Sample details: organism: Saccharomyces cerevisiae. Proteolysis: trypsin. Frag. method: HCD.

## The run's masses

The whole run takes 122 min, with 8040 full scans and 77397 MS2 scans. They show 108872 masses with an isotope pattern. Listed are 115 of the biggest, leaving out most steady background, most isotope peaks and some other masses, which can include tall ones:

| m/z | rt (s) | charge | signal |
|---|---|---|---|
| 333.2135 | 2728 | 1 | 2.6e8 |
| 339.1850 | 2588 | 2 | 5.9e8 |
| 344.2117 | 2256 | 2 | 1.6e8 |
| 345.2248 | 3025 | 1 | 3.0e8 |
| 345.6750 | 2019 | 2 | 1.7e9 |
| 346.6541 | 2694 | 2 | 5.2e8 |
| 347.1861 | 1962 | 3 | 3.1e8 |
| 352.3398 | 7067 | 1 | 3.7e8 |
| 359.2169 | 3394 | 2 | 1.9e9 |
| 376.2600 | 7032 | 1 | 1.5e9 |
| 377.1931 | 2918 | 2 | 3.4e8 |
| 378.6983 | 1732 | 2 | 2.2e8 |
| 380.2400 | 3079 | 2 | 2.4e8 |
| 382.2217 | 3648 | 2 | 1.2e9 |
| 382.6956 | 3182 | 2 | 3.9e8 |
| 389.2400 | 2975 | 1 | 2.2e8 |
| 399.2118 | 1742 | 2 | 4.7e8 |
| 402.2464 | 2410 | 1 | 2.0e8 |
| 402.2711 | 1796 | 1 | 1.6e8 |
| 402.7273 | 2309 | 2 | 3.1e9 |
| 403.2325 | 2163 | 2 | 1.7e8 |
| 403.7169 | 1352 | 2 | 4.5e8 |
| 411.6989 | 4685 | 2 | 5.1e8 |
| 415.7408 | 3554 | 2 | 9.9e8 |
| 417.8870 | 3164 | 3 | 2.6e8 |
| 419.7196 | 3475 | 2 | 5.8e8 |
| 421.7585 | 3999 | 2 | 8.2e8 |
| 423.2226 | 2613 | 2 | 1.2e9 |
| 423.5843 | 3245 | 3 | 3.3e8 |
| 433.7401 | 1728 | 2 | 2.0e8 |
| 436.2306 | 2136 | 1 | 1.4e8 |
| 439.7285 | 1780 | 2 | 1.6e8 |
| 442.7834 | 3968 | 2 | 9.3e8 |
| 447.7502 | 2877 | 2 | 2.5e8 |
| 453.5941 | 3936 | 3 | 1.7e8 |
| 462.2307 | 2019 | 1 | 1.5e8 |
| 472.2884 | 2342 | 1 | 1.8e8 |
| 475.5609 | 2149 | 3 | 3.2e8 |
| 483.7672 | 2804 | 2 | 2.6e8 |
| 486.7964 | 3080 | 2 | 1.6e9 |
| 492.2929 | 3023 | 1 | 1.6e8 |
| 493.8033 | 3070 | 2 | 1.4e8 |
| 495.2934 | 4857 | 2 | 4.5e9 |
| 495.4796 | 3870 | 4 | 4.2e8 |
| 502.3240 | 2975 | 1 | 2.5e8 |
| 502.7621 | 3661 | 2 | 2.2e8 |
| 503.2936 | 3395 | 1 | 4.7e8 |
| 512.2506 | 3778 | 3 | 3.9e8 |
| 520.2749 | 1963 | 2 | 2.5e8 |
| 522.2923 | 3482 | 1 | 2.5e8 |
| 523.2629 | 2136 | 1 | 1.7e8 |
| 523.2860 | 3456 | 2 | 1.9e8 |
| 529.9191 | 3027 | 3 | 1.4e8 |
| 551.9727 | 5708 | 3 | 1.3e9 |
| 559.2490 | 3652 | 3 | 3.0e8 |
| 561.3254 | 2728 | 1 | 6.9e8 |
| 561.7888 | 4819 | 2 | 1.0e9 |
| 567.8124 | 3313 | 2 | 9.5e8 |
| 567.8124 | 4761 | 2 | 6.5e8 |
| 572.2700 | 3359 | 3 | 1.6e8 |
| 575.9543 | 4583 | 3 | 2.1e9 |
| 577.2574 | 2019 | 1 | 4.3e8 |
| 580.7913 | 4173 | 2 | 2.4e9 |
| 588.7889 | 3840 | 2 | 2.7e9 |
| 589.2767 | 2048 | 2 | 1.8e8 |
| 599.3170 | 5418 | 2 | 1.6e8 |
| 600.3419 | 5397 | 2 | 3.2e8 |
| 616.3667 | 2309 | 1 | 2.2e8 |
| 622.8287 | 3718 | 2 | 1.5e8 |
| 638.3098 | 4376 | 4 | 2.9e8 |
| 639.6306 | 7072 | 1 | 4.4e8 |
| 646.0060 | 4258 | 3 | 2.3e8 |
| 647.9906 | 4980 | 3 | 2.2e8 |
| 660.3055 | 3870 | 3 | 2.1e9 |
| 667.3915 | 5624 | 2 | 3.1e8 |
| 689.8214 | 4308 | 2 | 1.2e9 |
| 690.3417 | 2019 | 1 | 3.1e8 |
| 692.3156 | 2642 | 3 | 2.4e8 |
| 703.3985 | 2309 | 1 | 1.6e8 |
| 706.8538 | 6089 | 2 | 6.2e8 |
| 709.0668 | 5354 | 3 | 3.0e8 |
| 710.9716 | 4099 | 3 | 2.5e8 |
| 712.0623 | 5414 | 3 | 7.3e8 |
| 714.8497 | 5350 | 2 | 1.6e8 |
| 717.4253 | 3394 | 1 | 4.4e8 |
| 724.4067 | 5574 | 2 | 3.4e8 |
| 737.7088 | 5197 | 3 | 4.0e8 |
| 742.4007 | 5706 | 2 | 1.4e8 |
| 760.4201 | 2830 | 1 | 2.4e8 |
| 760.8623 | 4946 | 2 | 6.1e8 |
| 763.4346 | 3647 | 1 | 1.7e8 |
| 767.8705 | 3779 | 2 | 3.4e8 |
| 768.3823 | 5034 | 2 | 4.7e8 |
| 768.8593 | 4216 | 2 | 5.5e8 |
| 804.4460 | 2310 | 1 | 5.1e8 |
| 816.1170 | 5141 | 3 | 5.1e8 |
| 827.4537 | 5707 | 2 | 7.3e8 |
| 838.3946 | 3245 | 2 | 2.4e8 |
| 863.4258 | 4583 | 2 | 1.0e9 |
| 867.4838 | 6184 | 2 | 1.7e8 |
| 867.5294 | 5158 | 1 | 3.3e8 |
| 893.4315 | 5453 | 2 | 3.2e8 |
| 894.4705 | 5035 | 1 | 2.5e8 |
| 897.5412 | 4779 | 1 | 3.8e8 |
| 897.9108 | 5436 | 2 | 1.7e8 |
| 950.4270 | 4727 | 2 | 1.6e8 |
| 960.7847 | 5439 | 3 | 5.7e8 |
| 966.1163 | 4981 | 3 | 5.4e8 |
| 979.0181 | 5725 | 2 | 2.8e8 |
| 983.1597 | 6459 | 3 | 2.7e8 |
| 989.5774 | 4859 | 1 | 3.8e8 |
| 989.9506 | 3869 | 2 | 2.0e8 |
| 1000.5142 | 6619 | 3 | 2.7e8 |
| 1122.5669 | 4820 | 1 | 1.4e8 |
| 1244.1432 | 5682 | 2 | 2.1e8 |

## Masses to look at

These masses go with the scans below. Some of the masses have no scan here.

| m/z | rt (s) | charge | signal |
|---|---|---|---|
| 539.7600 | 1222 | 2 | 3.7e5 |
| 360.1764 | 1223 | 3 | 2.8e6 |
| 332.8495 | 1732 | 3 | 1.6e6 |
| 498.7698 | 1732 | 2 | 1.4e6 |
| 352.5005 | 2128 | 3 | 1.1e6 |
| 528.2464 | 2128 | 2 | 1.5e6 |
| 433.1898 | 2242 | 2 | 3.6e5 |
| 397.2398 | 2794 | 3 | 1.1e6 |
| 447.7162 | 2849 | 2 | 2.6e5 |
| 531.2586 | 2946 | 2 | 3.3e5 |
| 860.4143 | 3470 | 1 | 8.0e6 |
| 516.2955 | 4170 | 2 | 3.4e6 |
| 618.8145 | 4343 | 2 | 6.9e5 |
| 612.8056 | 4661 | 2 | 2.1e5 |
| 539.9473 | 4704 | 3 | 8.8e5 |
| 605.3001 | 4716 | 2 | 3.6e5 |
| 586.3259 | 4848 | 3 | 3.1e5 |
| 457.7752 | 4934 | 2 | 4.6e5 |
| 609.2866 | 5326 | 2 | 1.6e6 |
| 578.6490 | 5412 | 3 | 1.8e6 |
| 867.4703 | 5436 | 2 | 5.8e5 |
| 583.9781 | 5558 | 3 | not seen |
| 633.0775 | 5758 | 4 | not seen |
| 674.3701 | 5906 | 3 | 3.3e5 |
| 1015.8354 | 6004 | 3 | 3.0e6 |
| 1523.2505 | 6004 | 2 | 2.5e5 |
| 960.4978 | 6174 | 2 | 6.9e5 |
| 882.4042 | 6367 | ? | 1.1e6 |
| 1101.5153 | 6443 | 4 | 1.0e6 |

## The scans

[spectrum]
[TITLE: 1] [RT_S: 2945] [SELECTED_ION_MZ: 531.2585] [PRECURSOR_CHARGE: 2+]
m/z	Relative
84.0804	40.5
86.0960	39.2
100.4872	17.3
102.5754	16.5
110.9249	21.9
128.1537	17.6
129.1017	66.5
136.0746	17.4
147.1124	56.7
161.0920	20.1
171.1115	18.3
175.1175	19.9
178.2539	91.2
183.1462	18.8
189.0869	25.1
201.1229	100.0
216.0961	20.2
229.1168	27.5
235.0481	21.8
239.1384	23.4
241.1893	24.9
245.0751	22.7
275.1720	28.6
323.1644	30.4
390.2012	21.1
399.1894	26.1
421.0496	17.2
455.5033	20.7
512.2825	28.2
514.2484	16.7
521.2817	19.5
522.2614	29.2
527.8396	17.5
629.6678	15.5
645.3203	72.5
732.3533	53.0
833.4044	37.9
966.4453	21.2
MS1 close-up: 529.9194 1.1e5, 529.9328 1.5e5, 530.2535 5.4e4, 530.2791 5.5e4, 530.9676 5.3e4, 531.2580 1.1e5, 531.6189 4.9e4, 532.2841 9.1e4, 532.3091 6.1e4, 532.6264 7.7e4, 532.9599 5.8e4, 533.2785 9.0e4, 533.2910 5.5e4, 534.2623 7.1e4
Top candidate: DLTSPSAN(+0.98)GAK 98%
Peak labels: 84.0804 [K-NH3 immonium], 86.0960 [L/I immonium], 129.1017 [y1-H2O], 147.1124 [y1], 161.0920 [internal TS-CO], 189.0869 [internal TS], 201.1229 [a2], 229.1168 [b2], 275.1720 [y3], 323.1644 [y7++], 390.2012 [y4], 399.1894 [b4-H2O], 514.2484 [b5], 522.2614 [p-H2O++], 645.3203 [y7], 732.3533 [y8], 833.4044 [y9]

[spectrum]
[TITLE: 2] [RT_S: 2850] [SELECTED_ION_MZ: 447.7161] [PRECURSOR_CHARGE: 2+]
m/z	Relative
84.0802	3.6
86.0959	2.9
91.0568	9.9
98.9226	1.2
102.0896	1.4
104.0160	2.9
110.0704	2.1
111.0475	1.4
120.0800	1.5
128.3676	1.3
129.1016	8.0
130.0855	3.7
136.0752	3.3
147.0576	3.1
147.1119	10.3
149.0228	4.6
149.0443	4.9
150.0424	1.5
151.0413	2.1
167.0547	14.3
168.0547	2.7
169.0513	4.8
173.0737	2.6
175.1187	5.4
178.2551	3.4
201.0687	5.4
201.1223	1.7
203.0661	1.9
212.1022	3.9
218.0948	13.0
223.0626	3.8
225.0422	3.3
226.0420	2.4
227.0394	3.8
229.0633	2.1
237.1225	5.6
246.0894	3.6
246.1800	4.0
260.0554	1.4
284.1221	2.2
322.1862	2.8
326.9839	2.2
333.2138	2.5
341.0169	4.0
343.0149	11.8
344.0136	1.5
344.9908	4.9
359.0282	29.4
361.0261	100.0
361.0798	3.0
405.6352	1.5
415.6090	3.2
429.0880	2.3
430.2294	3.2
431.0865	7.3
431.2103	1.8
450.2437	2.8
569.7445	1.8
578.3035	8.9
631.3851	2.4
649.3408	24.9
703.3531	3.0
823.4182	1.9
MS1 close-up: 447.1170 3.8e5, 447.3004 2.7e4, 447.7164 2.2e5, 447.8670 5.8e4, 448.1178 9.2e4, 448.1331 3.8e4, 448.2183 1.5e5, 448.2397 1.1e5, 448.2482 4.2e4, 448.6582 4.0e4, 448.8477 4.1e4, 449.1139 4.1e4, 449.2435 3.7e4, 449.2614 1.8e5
Top candidate: AC[+71.0371]AQQFR 90%
Peak labels: 120.0800 [F immonium], 175.1187 [y1], 218.0948 [a2], 246.0894 [b2], 322.1862 [y2], 450.2437 [y3], 578.3035 [y4], 649.3408 [y5]

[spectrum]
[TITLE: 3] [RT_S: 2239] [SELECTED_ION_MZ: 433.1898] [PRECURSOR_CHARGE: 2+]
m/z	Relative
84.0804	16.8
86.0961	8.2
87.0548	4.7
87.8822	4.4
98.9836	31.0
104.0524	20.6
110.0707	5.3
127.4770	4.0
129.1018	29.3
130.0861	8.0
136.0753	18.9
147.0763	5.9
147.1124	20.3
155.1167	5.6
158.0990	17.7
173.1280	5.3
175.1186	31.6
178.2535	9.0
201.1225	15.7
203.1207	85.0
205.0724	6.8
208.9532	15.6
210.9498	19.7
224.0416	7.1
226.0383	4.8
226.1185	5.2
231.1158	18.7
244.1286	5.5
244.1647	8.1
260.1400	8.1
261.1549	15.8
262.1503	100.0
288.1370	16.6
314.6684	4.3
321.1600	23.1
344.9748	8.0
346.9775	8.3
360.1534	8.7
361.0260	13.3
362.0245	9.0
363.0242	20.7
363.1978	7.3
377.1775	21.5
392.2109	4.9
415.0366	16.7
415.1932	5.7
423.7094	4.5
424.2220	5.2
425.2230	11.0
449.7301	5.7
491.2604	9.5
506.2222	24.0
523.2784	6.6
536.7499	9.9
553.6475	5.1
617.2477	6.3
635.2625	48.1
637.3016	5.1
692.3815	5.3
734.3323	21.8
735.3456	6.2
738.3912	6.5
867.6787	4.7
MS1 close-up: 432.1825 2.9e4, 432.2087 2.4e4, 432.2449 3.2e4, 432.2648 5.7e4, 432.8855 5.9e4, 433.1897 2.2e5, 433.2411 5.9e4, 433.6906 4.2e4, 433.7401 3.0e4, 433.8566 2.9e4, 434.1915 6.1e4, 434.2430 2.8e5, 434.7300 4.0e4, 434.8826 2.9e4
Top candidate: MVEEN(+0.98)SR 99%
Peak labels: 104.0524 [M immonium], 175.1186 [y1], 203.1207 [a2], 231.1158 [b2], 262.1503 [y2], 377.1775 [y3], 506.2222 [y4], 617.2477 [y5-H2O], 635.2625 [y5], 734.3323 [y6]

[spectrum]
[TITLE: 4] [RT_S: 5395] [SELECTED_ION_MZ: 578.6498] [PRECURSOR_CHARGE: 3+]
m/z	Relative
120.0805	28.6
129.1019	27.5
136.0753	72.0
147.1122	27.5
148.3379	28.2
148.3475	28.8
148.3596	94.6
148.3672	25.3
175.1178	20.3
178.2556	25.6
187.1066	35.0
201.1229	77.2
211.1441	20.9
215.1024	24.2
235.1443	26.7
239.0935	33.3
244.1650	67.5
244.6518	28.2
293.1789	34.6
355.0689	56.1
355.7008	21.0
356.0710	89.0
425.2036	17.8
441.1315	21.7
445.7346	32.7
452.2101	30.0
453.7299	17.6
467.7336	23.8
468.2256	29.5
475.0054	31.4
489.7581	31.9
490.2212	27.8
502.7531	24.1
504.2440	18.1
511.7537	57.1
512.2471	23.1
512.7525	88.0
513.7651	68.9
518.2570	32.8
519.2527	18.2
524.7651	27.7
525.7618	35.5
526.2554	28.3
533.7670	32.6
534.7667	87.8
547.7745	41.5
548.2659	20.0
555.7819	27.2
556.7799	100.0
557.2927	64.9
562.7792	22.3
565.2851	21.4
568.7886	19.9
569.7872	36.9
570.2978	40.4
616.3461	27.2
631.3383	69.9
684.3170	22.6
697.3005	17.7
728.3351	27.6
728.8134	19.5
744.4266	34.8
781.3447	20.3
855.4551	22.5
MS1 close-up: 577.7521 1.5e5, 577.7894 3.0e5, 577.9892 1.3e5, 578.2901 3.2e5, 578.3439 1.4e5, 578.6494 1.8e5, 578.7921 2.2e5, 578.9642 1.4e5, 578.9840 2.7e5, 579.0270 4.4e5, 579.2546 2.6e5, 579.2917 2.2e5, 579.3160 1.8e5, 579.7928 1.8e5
Top candidate: WQHIPLSQLIEQNK 90%
Peak labels: 129.1019 [y1-H2O], 147.1122 [y1], 452.2101 [b3], 518.2570 [y4], 548.2659 [b4-NH3], 565.2851 [b4], 631.3383 [y5], 744.4266 [y6], 855.4551 [y7-NH3]

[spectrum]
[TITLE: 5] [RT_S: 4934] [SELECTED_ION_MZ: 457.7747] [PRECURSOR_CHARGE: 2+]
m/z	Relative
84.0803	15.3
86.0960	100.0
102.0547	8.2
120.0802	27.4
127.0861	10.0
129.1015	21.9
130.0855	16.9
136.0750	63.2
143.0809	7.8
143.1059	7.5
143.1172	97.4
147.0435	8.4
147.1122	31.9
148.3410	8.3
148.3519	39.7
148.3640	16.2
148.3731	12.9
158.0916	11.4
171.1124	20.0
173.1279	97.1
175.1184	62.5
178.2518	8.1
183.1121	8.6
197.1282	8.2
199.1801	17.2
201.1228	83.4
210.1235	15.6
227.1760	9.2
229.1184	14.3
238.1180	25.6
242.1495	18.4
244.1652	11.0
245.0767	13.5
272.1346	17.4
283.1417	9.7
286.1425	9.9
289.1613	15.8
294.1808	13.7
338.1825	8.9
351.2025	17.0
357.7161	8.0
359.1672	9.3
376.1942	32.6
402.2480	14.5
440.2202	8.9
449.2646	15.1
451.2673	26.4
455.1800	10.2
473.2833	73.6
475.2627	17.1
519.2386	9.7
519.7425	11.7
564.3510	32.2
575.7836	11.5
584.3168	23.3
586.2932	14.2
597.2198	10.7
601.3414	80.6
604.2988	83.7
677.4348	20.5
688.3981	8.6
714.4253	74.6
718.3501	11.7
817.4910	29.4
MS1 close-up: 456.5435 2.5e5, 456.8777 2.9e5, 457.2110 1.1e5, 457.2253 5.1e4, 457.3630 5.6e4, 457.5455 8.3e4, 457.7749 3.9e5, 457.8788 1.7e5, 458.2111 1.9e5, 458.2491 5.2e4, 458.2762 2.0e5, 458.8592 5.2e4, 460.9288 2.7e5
Top candidate: SLLQALNR 99%
Peak labels: 86.0960 [L/I immonium], 158.0916 [y1-NH3], 173.1279 [a2], 175.1184 [y1], 183.1121 [b2-H2O], 199.1801 [internal LL-CO], 201.1228 [b2], 227.1760 [internal LL], 242.1495 [internal LQ], 272.1346 [y2-NH3], 289.1613 [y2], 357.7161 [y6++], 402.2480 [y3], 449.2646 [p-NH3++], 473.2833 [y4], 584.3168 [y5-NH3], 601.3414 [y5], 714.4253 [y6]

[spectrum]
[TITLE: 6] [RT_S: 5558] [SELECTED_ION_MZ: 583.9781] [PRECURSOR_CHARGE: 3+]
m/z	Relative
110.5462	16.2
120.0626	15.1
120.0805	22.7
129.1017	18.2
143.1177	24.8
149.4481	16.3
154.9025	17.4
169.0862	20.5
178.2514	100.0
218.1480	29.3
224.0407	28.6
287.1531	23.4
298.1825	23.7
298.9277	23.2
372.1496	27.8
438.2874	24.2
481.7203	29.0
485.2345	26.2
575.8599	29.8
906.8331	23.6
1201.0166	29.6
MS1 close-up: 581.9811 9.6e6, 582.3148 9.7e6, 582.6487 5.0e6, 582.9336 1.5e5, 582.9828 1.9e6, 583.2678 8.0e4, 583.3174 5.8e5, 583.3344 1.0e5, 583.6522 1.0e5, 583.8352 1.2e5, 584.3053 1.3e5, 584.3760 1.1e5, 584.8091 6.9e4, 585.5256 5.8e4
Top candidate: not identified

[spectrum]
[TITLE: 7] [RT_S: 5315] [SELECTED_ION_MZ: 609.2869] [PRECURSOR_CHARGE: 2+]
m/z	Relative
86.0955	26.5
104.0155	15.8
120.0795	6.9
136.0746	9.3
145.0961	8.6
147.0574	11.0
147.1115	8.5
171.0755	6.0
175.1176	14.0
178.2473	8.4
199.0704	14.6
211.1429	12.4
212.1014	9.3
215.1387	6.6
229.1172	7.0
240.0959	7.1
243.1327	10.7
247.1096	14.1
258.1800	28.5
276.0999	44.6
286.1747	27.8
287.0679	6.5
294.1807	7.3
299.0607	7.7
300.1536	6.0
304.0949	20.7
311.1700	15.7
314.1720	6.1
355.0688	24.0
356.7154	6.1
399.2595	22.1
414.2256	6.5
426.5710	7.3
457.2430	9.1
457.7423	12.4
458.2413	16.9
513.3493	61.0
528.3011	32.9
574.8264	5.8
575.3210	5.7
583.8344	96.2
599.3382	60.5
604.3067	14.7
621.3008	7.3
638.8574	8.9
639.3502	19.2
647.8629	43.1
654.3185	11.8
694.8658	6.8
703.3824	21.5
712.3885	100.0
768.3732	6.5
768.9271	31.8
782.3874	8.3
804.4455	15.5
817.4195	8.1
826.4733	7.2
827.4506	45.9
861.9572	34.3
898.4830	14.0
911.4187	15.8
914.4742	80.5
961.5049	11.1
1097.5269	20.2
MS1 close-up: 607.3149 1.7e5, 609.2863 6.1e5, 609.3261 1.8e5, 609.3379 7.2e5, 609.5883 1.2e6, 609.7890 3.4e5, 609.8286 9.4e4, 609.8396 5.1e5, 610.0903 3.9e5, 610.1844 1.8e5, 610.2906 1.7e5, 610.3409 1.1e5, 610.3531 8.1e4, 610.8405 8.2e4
Top candidate: C[+71.0371]EPNVFYFK 90%
Peak labels: 120.0795 [F immonium], 136.0746 [Y immonium], 147.0574 [a1], 147.1115 [y1], 276.0999 [a2], 294.1807 [y2], 304.0949 [b2], 311.1700 [internal PNV], 457.2430 [y3], 457.7423 [y7++], 458.2413 [internal PNVF], 604.3067 [y4], 621.3008 [internal PNVFY], 703.3824 [y5], 768.3732 [internal PNVFYF], 817.4195 [y6], 914.4742 [y7]

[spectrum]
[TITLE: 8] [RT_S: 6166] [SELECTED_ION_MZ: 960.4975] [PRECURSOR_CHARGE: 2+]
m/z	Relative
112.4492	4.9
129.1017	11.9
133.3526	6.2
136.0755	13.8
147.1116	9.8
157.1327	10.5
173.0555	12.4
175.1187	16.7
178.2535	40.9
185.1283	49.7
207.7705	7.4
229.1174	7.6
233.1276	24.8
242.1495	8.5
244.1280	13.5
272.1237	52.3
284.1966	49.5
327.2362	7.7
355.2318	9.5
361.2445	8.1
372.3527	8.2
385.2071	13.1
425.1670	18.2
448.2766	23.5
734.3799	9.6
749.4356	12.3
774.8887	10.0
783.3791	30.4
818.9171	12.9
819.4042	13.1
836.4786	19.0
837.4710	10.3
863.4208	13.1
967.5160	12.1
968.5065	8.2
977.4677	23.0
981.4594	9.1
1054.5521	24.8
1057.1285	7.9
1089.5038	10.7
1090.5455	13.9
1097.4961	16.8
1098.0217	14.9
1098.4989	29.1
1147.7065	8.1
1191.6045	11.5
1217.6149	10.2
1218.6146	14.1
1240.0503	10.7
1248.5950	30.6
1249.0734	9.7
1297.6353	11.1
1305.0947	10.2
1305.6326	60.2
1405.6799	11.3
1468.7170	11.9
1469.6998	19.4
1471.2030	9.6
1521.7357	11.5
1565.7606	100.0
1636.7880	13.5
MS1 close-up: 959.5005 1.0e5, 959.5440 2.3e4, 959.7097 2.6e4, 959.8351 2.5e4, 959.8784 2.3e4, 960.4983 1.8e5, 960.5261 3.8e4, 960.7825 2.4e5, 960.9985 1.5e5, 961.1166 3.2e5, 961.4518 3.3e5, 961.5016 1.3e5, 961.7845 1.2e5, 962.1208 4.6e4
Top candidate: IAVAPYGGTLNELW(+31.99)LDR 85%
Peak labels: 136.0755 [Y immonium], 157.1327 [a2], 175.1187 [y1], 185.1283 [b2], 229.1174 [internal LD], 242.1495 [internal AVA], 284.1966 [b3], 327.2362 [a4], 355.2318 [b4], 734.3799 [y5], 783.3791 [y13++], 818.9171 [y14++], 863.4208 [y6], 977.4677 [y7], 1090.5455 [y8], 1191.6045 [y9], 1305.6326 [y11], 1468.7170 [y12], 1565.7606 [y13], 1636.7880 [y14]

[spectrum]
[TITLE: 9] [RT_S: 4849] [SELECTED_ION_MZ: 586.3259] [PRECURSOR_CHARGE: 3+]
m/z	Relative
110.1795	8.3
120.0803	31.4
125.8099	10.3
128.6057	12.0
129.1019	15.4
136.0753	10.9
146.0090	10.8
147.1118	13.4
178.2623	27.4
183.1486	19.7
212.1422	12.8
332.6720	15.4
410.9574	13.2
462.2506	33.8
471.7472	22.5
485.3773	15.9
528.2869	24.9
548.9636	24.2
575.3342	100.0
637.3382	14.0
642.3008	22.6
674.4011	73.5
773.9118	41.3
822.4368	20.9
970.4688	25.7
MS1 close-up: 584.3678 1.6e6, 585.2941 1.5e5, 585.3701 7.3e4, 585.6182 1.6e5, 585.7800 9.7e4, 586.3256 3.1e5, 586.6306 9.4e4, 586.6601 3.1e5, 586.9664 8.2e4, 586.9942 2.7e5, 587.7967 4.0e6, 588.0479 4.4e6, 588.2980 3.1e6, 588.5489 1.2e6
Top candidate: LPSVEKDSNIVILC[+71.0371]R 90%
Peak labels: 183.1486 [a2], 462.2506 [y3], 575.3342 [y4], 674.4011 [y5], 773.9118 [y13++], 822.4368 [y14++], 970.4688 [b9]

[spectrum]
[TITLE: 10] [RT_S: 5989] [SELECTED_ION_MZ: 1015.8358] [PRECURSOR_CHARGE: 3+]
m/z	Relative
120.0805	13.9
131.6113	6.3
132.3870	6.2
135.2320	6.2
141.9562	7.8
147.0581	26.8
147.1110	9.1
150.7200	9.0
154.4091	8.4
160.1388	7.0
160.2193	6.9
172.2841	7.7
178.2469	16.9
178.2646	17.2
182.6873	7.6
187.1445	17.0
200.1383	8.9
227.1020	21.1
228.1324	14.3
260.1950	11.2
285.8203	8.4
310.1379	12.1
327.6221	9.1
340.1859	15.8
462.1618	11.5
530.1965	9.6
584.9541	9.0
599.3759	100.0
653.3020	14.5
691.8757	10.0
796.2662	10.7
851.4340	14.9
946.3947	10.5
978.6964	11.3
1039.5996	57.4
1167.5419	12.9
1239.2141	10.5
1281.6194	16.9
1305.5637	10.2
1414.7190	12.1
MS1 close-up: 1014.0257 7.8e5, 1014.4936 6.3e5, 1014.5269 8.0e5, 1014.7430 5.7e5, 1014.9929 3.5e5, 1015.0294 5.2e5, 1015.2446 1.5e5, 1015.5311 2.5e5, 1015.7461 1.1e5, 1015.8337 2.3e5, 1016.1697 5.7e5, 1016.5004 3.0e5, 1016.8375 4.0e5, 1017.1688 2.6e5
Top candidate: TIC[+71.0371]PDVENSQFVVQSNC[+71.0371]PETIPEILK 90%
Peak labels: 120.0805 [F immonium], 147.1110 [y1], 187.1445 [y3++], 260.1950 [y2], 340.1859 [internal IPE], 599.3759 [y5], 1039.5996 [y9], 1305.5637 [b11], 1414.7190 [y12]

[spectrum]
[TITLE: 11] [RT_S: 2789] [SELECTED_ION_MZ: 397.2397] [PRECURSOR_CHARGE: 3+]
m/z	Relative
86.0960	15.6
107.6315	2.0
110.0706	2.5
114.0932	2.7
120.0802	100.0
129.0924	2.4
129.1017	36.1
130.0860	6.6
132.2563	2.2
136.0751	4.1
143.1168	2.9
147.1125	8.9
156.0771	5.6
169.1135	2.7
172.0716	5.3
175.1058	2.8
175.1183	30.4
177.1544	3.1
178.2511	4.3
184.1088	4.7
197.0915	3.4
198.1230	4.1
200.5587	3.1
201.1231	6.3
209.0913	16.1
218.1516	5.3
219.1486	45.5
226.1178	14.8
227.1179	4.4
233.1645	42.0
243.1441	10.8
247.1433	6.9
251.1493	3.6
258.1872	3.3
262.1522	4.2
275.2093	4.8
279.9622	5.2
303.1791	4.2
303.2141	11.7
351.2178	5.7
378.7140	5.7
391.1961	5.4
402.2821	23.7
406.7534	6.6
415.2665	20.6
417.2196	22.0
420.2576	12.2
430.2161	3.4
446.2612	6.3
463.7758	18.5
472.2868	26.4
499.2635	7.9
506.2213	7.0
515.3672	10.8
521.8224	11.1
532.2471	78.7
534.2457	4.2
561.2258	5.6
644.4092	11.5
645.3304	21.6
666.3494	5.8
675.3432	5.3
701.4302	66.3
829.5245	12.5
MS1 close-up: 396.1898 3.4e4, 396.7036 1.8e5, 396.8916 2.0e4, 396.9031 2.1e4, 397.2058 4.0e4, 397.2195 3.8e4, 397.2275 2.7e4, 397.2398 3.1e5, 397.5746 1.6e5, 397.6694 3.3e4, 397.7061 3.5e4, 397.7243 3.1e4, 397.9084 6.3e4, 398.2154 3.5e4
Top candidate: FVNKGEIVKR 99%
Peak labels: 86.0960 [L/I immonium], 120.0802 [F immonium], 175.1183 [y1], 219.1486 [a2], 243.1441 [internal NK], 247.1433 [b2], 258.1872 [y4++], 303.2141 [y2], 351.2178 [y6++], 402.2821 [y3], 406.7534 [y7-NH3++], 415.2665 [y7++], 463.7758 [y8-NH3++], 472.2868 [y8++], 515.3672 [y4], 521.8224 [y9++], 644.4092 [y5], 675.3432 [b6], 701.4302 [y6], 829.5245 [y7]

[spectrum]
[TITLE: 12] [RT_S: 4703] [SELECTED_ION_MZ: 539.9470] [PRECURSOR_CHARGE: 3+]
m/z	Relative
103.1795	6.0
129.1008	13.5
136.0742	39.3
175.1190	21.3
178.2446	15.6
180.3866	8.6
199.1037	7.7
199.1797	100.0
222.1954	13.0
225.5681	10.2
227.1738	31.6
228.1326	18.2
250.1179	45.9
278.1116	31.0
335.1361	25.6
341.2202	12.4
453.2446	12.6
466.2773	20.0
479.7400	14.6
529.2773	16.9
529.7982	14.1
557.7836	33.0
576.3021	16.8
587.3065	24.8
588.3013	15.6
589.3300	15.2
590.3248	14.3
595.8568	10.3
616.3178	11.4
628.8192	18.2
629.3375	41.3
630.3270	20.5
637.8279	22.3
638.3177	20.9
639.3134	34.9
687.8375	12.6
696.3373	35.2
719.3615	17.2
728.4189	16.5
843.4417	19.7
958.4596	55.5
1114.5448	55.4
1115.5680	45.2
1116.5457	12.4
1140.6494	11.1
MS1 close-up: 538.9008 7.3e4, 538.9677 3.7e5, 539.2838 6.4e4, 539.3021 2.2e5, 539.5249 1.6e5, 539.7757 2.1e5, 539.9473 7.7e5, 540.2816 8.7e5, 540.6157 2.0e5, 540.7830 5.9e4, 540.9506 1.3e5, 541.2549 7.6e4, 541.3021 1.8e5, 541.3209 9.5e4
Top candidate: LLNYGVDDVYYKR 99%
Peak labels: 136.0742 [Y immonium], 175.1190 [y1], 199.1797 [a2], 227.1738 [b2], 335.1361 [internal NYG], 341.2202 [b3], 466.2773 [y3], 479.7400 [y7++], 529.2773 [y8++], 557.7836 [y9++], 629.3375 [y4], 639.3134 [y10++], 696.3373 [y11++], 728.4189 [y5], 843.4417 [y6], 958.4596 [y7], 1114.5448 [y9]

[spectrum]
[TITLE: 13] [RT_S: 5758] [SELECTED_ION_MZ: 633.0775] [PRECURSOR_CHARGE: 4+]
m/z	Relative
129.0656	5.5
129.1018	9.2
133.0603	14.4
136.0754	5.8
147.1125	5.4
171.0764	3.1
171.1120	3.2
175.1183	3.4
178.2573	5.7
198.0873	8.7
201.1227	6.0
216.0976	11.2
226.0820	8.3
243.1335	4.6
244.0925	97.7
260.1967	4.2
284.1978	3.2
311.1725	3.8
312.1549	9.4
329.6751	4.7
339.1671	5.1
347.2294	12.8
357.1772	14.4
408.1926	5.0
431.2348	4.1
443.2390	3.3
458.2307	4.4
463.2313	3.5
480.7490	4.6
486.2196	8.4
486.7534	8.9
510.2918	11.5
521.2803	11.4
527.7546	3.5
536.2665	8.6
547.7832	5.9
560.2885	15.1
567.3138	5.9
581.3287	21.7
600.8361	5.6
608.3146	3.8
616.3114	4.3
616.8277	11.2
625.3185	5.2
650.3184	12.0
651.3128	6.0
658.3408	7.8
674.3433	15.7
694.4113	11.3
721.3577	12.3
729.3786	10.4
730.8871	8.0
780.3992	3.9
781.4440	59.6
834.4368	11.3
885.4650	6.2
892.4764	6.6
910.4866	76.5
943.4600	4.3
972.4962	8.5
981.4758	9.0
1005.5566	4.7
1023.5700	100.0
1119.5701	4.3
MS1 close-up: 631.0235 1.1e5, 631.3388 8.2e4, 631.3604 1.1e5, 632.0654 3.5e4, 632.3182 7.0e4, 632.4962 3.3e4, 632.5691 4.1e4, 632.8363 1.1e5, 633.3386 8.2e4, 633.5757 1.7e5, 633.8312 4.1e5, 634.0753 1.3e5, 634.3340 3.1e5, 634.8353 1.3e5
Top candidate: unknown

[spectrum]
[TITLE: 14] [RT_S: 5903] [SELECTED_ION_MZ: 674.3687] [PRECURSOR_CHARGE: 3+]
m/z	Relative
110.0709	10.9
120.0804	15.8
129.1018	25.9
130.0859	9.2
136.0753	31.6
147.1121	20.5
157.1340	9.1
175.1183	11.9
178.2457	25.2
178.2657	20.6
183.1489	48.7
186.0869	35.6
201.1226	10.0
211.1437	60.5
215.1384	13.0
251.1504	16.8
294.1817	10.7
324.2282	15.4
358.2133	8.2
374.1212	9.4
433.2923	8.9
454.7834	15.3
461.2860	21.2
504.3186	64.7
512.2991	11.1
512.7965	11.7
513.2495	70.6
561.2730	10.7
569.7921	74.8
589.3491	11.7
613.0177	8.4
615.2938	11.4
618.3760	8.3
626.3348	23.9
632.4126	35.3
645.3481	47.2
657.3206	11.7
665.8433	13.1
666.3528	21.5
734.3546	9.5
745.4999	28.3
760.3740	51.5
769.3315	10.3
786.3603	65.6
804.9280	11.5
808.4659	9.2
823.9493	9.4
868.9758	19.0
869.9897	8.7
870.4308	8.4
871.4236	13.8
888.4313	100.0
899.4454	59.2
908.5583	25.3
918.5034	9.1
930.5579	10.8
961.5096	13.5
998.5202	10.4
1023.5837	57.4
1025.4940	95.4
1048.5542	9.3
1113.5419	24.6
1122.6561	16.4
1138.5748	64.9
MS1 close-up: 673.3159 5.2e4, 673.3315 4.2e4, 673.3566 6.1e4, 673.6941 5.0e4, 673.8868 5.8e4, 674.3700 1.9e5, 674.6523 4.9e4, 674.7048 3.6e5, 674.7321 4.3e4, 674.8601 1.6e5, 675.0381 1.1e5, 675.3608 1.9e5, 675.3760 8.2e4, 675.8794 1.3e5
Top candidate: ANVKDEEIVDYIKPLFK 99%
Peak labels: 120.0804 [F immonium], 129.1018 [y1-H2O], 130.0859 [y1-NH3], 136.0753 [Y immonium], 147.1121 [y1], 186.0869 [b2], 294.1817 [y2], 358.2133 [internal PLF], 374.1212 [internal DEE], 454.7834 [y7++], 504.3186 [y4], 512.2991 [y8++], 512.7965 [y8++ isotope], 618.3760 [y10++], 632.4126 [y5], 657.3206 [b6], 745.4999 [y6], 769.3315 [b7-NH3], 786.3603 [b7], 804.9280 [y13++], 868.9758 [y14++], 899.4454 [b8], 908.5583 [y7], 918.5034 [y15++], 998.5202 [b9], 1023.5837 [y8], 1113.5419 [b10], 1122.6561 [y9]

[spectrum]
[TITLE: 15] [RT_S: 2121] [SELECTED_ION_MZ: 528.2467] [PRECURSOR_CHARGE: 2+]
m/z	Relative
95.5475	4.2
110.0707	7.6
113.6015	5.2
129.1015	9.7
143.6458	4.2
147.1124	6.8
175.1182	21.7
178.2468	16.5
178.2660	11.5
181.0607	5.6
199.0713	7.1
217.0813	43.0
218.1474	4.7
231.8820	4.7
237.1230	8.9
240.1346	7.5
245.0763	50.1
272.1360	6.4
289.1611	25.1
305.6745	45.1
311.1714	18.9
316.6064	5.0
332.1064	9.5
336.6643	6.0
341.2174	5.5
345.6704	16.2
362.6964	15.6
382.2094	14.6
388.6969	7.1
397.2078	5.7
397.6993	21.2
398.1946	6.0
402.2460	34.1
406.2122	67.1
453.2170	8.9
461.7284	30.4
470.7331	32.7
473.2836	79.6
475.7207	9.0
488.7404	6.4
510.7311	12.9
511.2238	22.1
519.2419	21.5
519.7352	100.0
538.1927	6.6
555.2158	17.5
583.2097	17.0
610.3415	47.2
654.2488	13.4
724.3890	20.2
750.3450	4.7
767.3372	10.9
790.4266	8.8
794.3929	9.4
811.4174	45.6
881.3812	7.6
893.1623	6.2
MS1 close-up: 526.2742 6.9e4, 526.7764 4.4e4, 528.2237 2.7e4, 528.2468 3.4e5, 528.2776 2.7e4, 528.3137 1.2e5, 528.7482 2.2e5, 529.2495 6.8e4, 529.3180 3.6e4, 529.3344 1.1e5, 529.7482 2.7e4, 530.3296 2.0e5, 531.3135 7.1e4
Top candidate: DESNHAINR 99%
Peak labels: 110.0707 [H immonium], 175.1182 [y1], 217.0813 [a2], 245.0763 [b2], 272.1360 [y2-NH3], 289.1611 [y2], 305.6745 [y5++], 332.1064 [b3], 362.6964 [y6++], 397.2078 [y7-H2O++], 397.6993 [y7-NH3++], 402.2460 [y3], 406.2122 [y7++], 461.7284 [y8-H2O++], 470.7331 [y8++], 473.2836 [y4], 519.2419 [p-H2O++], 519.7352 [p-NH3++], 555.2158 [a5], 583.2097 [b5], 610.3415 [y5], 654.2488 [b6], 724.3890 [y6], 767.3372 [b7], 794.3929 [y7-NH3], 811.4174 [y7], 881.3812 [b8]

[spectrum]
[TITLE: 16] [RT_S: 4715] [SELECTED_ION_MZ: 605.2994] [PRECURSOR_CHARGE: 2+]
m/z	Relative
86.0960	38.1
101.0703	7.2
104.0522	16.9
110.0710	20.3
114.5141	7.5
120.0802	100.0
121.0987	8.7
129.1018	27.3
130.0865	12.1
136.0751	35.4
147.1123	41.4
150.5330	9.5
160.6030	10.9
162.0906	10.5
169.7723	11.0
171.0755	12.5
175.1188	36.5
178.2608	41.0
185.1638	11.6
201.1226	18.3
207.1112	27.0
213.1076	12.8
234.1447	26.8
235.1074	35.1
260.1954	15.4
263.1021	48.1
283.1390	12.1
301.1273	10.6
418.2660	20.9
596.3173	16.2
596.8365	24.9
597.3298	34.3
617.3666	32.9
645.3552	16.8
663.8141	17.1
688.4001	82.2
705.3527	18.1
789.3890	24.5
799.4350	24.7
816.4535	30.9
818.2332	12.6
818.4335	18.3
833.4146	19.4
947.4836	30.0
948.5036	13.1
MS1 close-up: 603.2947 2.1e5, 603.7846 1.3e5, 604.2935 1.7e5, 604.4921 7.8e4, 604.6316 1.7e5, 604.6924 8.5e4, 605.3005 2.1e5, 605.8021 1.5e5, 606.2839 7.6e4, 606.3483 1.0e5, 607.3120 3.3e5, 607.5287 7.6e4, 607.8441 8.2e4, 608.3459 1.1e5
Top candidate: FDMQAAQSALK 99%
Peak labels: 86.0960 [L/I immonium], 101.0703 [Q immonium], 104.0522 [M immonium], 120.0802 [F immonium], 129.1018 [y1-H2O], 130.0865 [y1-NH3], 147.1123 [y1], 235.1074 [a2], 260.1954 [y2], 263.1021 [b2], 418.2660 [y4], 617.3666 [y6], 688.4001 [y7], 799.4350 [y8-NH3], 816.4535 [y8], 947.4836 [y9]

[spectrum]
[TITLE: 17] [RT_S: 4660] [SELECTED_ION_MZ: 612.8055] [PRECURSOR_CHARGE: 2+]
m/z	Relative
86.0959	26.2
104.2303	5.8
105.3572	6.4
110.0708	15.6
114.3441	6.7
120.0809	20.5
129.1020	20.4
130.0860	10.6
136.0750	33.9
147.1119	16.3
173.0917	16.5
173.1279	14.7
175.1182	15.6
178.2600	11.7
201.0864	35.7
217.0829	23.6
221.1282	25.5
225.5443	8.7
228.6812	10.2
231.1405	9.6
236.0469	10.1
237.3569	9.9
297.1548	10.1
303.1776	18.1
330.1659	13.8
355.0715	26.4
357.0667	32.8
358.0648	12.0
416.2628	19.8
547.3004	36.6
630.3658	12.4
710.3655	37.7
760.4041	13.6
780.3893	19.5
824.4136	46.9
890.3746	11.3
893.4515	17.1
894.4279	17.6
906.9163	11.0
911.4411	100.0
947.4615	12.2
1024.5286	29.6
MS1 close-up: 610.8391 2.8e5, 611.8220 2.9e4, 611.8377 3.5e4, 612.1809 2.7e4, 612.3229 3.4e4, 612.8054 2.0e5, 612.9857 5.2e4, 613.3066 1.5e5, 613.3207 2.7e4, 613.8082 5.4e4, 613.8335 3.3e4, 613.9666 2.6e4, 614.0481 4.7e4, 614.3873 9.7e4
Top candidate: EALSNYMIQR 99%
Peak labels: 86.0959 [L/I immonium], 136.0750 [Y immonium], 173.0917 [a2], 175.1182 [y1], 201.0864 [b2], 303.1776 [y2], 416.2628 [y3], 547.3004 [y4], 710.3655 [y5], 824.4136 [y6], 894.4279 [y7-NH3], 911.4411 [y7], 1024.5286 [y8]

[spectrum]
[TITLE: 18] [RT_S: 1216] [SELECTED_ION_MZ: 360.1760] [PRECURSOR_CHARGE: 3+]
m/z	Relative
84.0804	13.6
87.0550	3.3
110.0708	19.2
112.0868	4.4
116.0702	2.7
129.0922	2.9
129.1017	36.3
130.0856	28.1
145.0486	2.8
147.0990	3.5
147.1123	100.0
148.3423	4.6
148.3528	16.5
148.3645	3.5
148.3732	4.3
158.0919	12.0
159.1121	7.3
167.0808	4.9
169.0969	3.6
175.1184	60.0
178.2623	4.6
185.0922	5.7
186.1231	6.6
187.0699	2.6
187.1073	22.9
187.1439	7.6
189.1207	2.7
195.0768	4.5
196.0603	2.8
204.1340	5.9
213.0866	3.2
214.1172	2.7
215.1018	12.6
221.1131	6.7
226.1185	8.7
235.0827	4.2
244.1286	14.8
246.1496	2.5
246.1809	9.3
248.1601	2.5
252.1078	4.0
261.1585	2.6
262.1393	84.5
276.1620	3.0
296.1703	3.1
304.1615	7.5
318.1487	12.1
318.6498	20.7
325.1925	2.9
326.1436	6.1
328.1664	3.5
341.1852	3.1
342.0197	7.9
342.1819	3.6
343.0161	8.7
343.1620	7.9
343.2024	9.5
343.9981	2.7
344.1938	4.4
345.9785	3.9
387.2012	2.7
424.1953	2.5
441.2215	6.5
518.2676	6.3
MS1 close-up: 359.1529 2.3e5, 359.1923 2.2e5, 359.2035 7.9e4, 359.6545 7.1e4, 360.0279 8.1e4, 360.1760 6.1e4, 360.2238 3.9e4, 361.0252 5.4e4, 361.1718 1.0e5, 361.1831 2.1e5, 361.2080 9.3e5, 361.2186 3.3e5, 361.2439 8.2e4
Top candidate: NHTAHNQTR 95%
Peak labels: 87.0550 [a1], 110.0708 [H immonium], 112.0868 [R-NH3 immonium], 158.0919 [y1-NH3], 175.1184 [y1], 235.0827 [b2-NH3], 252.1078 [b2], 276.1620 [y2], 328.1664 [y5++], 387.2012 [y3-NH3], 424.1953 [b4], 518.2676 [y4]

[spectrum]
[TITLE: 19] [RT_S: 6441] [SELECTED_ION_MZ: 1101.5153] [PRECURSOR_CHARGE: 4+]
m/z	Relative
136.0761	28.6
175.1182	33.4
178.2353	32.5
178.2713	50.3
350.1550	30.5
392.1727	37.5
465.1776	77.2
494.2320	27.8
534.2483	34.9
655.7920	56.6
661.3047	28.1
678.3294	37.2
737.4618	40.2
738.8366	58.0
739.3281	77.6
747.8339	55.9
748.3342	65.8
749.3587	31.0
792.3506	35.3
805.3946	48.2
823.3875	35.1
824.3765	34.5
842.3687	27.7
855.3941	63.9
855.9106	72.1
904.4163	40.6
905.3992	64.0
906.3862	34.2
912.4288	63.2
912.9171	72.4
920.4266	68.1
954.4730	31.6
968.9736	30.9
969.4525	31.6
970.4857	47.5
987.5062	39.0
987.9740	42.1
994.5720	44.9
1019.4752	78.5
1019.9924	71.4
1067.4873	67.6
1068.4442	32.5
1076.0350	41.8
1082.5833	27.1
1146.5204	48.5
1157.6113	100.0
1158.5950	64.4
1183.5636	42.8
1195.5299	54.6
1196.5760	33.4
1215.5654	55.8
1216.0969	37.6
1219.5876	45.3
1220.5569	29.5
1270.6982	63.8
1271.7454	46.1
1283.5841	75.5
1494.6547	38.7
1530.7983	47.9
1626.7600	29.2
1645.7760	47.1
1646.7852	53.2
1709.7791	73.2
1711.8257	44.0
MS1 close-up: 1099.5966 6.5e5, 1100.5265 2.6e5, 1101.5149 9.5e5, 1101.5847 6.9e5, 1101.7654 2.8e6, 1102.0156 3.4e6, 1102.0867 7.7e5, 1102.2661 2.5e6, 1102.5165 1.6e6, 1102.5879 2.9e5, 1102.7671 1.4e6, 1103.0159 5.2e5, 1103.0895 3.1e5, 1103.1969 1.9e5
Top candidate: DPQSHLNQFQDTTIYWDYLTLNPESIHQITYM(+15.99)FGDR 90%
Peak labels: 136.0761 [Y immonium], 175.1182 [y1], 465.1776 [internal YWD], 494.2320 [y4], 534.2483 [b9++], 655.7920 [b11++], 661.3047 [b6-NH3], 678.3294 [b6], 747.8339 [b13-H2O++], 748.3342 [b13-NH3++], 792.3506 [b7], 855.3941 [y14++], 905.3992 [y7], 912.4288 [y15++], 920.4266 [b8], 968.9736 [y16++], 1019.4752 [y17++], 1067.4873 [b9], 1076.0350 [y18++], 1146.5204 [y9], 1195.5299 [b10], 1219.5876 [y10-CH4SO], 1283.5841 [y10], 1494.6547 [b13-H2O], 1709.7791 [y14]

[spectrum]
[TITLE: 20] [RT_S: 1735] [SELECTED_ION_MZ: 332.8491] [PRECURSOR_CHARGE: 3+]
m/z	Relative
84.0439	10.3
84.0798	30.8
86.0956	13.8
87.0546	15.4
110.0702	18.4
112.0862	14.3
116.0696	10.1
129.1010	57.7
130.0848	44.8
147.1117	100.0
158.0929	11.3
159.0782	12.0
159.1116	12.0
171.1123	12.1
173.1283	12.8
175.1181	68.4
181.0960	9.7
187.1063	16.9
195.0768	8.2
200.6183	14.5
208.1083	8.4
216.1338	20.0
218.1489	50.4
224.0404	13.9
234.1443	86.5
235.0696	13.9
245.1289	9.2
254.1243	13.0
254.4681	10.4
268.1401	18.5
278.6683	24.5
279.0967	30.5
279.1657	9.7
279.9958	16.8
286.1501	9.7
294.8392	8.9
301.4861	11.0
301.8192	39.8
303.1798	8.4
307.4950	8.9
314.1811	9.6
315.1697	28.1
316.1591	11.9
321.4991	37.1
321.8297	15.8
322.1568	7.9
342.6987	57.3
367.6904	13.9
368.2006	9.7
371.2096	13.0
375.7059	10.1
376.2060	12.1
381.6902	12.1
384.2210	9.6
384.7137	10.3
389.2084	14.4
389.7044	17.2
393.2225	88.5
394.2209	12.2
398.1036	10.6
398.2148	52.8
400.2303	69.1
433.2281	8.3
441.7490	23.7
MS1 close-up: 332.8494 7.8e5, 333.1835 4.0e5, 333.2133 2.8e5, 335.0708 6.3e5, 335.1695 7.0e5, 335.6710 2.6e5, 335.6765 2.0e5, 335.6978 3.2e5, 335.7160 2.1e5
Top candidate: NPTQRPQR 99%
Peak labels: 84.0439 [Q-NH3 immonium], 87.0546 [a1], 112.0862 [R-NH3 immonium], 158.0929 [y1-NH3], 175.1181 [y1], 195.0768 [b2-NH3], 200.6183 [y3++], 278.6683 [y4++], 286.1501 [y2-NH3], 303.1798 [y2], 342.6987 [y5++], 384.2210 [y6-H2O++], 384.7137 [y6-NH3++], 393.2225 [y6++], 400.2303 [y3], 441.7490 [y7++]

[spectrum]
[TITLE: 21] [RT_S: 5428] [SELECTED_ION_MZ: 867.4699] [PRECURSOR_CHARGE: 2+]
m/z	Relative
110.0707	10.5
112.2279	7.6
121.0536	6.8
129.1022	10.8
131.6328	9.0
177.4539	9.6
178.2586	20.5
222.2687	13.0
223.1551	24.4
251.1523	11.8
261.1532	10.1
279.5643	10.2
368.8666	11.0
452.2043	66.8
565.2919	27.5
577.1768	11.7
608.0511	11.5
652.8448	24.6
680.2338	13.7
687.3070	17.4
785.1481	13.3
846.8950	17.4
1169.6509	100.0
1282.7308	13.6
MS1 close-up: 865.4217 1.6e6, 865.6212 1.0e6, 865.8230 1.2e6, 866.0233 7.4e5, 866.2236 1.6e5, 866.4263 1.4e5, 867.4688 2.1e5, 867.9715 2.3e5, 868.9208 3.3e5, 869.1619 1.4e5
Top candidate: WQHIPLSQLIEQNK 60%
Peak labels: 110.0707 [H immonium], 129.1022 [y1-H2O], 223.1551 [internal HI-CO], 251.1523 [internal HI], 261.1532 [y2], 452.2043 [b3], 565.2919 [b4], 1169.6509 [y10], 1282.7308 [y11]

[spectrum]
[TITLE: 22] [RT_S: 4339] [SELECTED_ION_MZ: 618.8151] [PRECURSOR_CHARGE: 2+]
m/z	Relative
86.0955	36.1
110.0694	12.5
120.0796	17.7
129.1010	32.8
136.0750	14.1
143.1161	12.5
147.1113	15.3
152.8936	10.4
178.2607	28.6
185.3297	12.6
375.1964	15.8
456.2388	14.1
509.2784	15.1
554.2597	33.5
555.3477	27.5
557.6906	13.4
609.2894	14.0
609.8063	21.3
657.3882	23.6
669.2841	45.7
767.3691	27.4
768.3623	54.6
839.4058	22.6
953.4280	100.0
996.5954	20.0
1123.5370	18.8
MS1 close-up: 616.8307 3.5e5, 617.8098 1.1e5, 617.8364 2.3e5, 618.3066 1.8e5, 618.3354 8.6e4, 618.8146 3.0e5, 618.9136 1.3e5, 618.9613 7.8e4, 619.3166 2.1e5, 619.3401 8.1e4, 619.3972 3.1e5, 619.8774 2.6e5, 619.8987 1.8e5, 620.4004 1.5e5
Top candidate: LGINAVN(+0.98)ESYR 99%
Peak labels: 86.0955 [L/I immonium], 136.0750 [Y immonium], 143.1161 [a2], 554.2597 [y4], 609.8063 [p-H2O++], 669.2841 [y5], 768.3623 [y6], 839.4058 [y7], 953.4280 [y8], 1123.5370 [y10]

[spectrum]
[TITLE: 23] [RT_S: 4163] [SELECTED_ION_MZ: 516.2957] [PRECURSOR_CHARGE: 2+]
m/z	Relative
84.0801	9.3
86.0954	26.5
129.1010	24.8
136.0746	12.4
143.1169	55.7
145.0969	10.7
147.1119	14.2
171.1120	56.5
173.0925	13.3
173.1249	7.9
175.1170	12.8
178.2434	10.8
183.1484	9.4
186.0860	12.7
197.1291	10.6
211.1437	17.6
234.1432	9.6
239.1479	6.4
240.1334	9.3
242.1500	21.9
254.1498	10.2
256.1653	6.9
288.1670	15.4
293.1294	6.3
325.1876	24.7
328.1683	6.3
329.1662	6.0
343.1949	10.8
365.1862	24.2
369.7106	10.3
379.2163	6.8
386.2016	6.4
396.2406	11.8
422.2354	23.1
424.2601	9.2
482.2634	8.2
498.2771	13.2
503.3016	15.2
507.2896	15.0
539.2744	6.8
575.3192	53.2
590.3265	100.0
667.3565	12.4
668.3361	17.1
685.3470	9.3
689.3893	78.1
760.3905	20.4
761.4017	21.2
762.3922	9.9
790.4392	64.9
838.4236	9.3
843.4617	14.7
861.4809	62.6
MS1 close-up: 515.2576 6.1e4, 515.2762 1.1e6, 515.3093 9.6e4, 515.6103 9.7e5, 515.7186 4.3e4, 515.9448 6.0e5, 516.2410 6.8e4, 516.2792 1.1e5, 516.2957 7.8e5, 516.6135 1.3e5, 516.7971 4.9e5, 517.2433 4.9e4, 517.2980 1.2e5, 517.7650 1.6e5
Top candidate: GLATVSNLTR 99%
Peak labels: 86.0954 [L/I immonium], 143.1169 [a2], 145.0969 [internal AT-CO], 171.1120 [b2], 173.0925 [internal AT], 175.1170 [y1], 242.1500 [b3], 325.1876 [b4-H2O], 343.1949 [b4], 422.2354 [y8-H2O++], 424.2601 [b5-H2O], 503.3016 [y4], 507.2896 [p-H2O++], 590.3265 [y5], 689.3893 [y6], 790.4392 [y7], 843.4617 [y8-H2O], 861.4809 [y8]

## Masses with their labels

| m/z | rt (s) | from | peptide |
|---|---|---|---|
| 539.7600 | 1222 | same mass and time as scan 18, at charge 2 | NHTAHNQTR |
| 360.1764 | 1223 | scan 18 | NHTAHNQTR |
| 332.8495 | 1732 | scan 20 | NPTQRPQR |
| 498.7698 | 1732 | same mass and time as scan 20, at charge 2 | NPTQRPQR |
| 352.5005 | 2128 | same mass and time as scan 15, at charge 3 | DESNHAINR |
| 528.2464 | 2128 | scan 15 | DESNHAINR |
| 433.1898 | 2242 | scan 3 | MVEEN(+0.98)SR |
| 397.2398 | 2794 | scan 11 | FVNKGEIVKR |
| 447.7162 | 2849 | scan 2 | AC[+71.0371]AQQFR |
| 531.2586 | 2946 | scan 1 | DLTSPSAN(+0.98)GAK |
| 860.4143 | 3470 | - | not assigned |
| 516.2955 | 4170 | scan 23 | GLATVSNLTR |
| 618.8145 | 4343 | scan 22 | LGINAVN(+0.98)ESYR |
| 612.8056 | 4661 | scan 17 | EALSNYMIQR |
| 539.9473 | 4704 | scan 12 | LLNYGVDDVYYKR |
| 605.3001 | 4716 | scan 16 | FDMQAAQSALK |
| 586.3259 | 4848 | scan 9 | LPSVEKDSNIVILC[+71.0371]R |
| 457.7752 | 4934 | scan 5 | SLLQALNR |
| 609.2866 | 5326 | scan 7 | C[+71.0371]EPNVFYFK |
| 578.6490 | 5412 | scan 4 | WQHIPLSQLIEQNK |
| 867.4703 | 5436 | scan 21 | WQHIPLSQLIEQNK (uncertain) |
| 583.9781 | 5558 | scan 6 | not assigned |
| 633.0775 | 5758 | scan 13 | not assigned |
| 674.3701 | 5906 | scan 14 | ANVKDEEIVDYIKPLFK |
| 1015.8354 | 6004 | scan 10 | TIC[+71.0371]PDVENSQFVVQSNC[+71.0371]PETIPEILK |
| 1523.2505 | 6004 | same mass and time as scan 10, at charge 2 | TIC[+71.0371]PDVENSQFVVQSNC[+71.0371]PETIPEILK |
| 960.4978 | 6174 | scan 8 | IAVAPYGGTLNELW(+31.99)LDR |
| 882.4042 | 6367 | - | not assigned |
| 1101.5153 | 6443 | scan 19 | DPQSHLNQFQDTTIYWDYLTLNPESIHQITYM(+15.99)FGDR |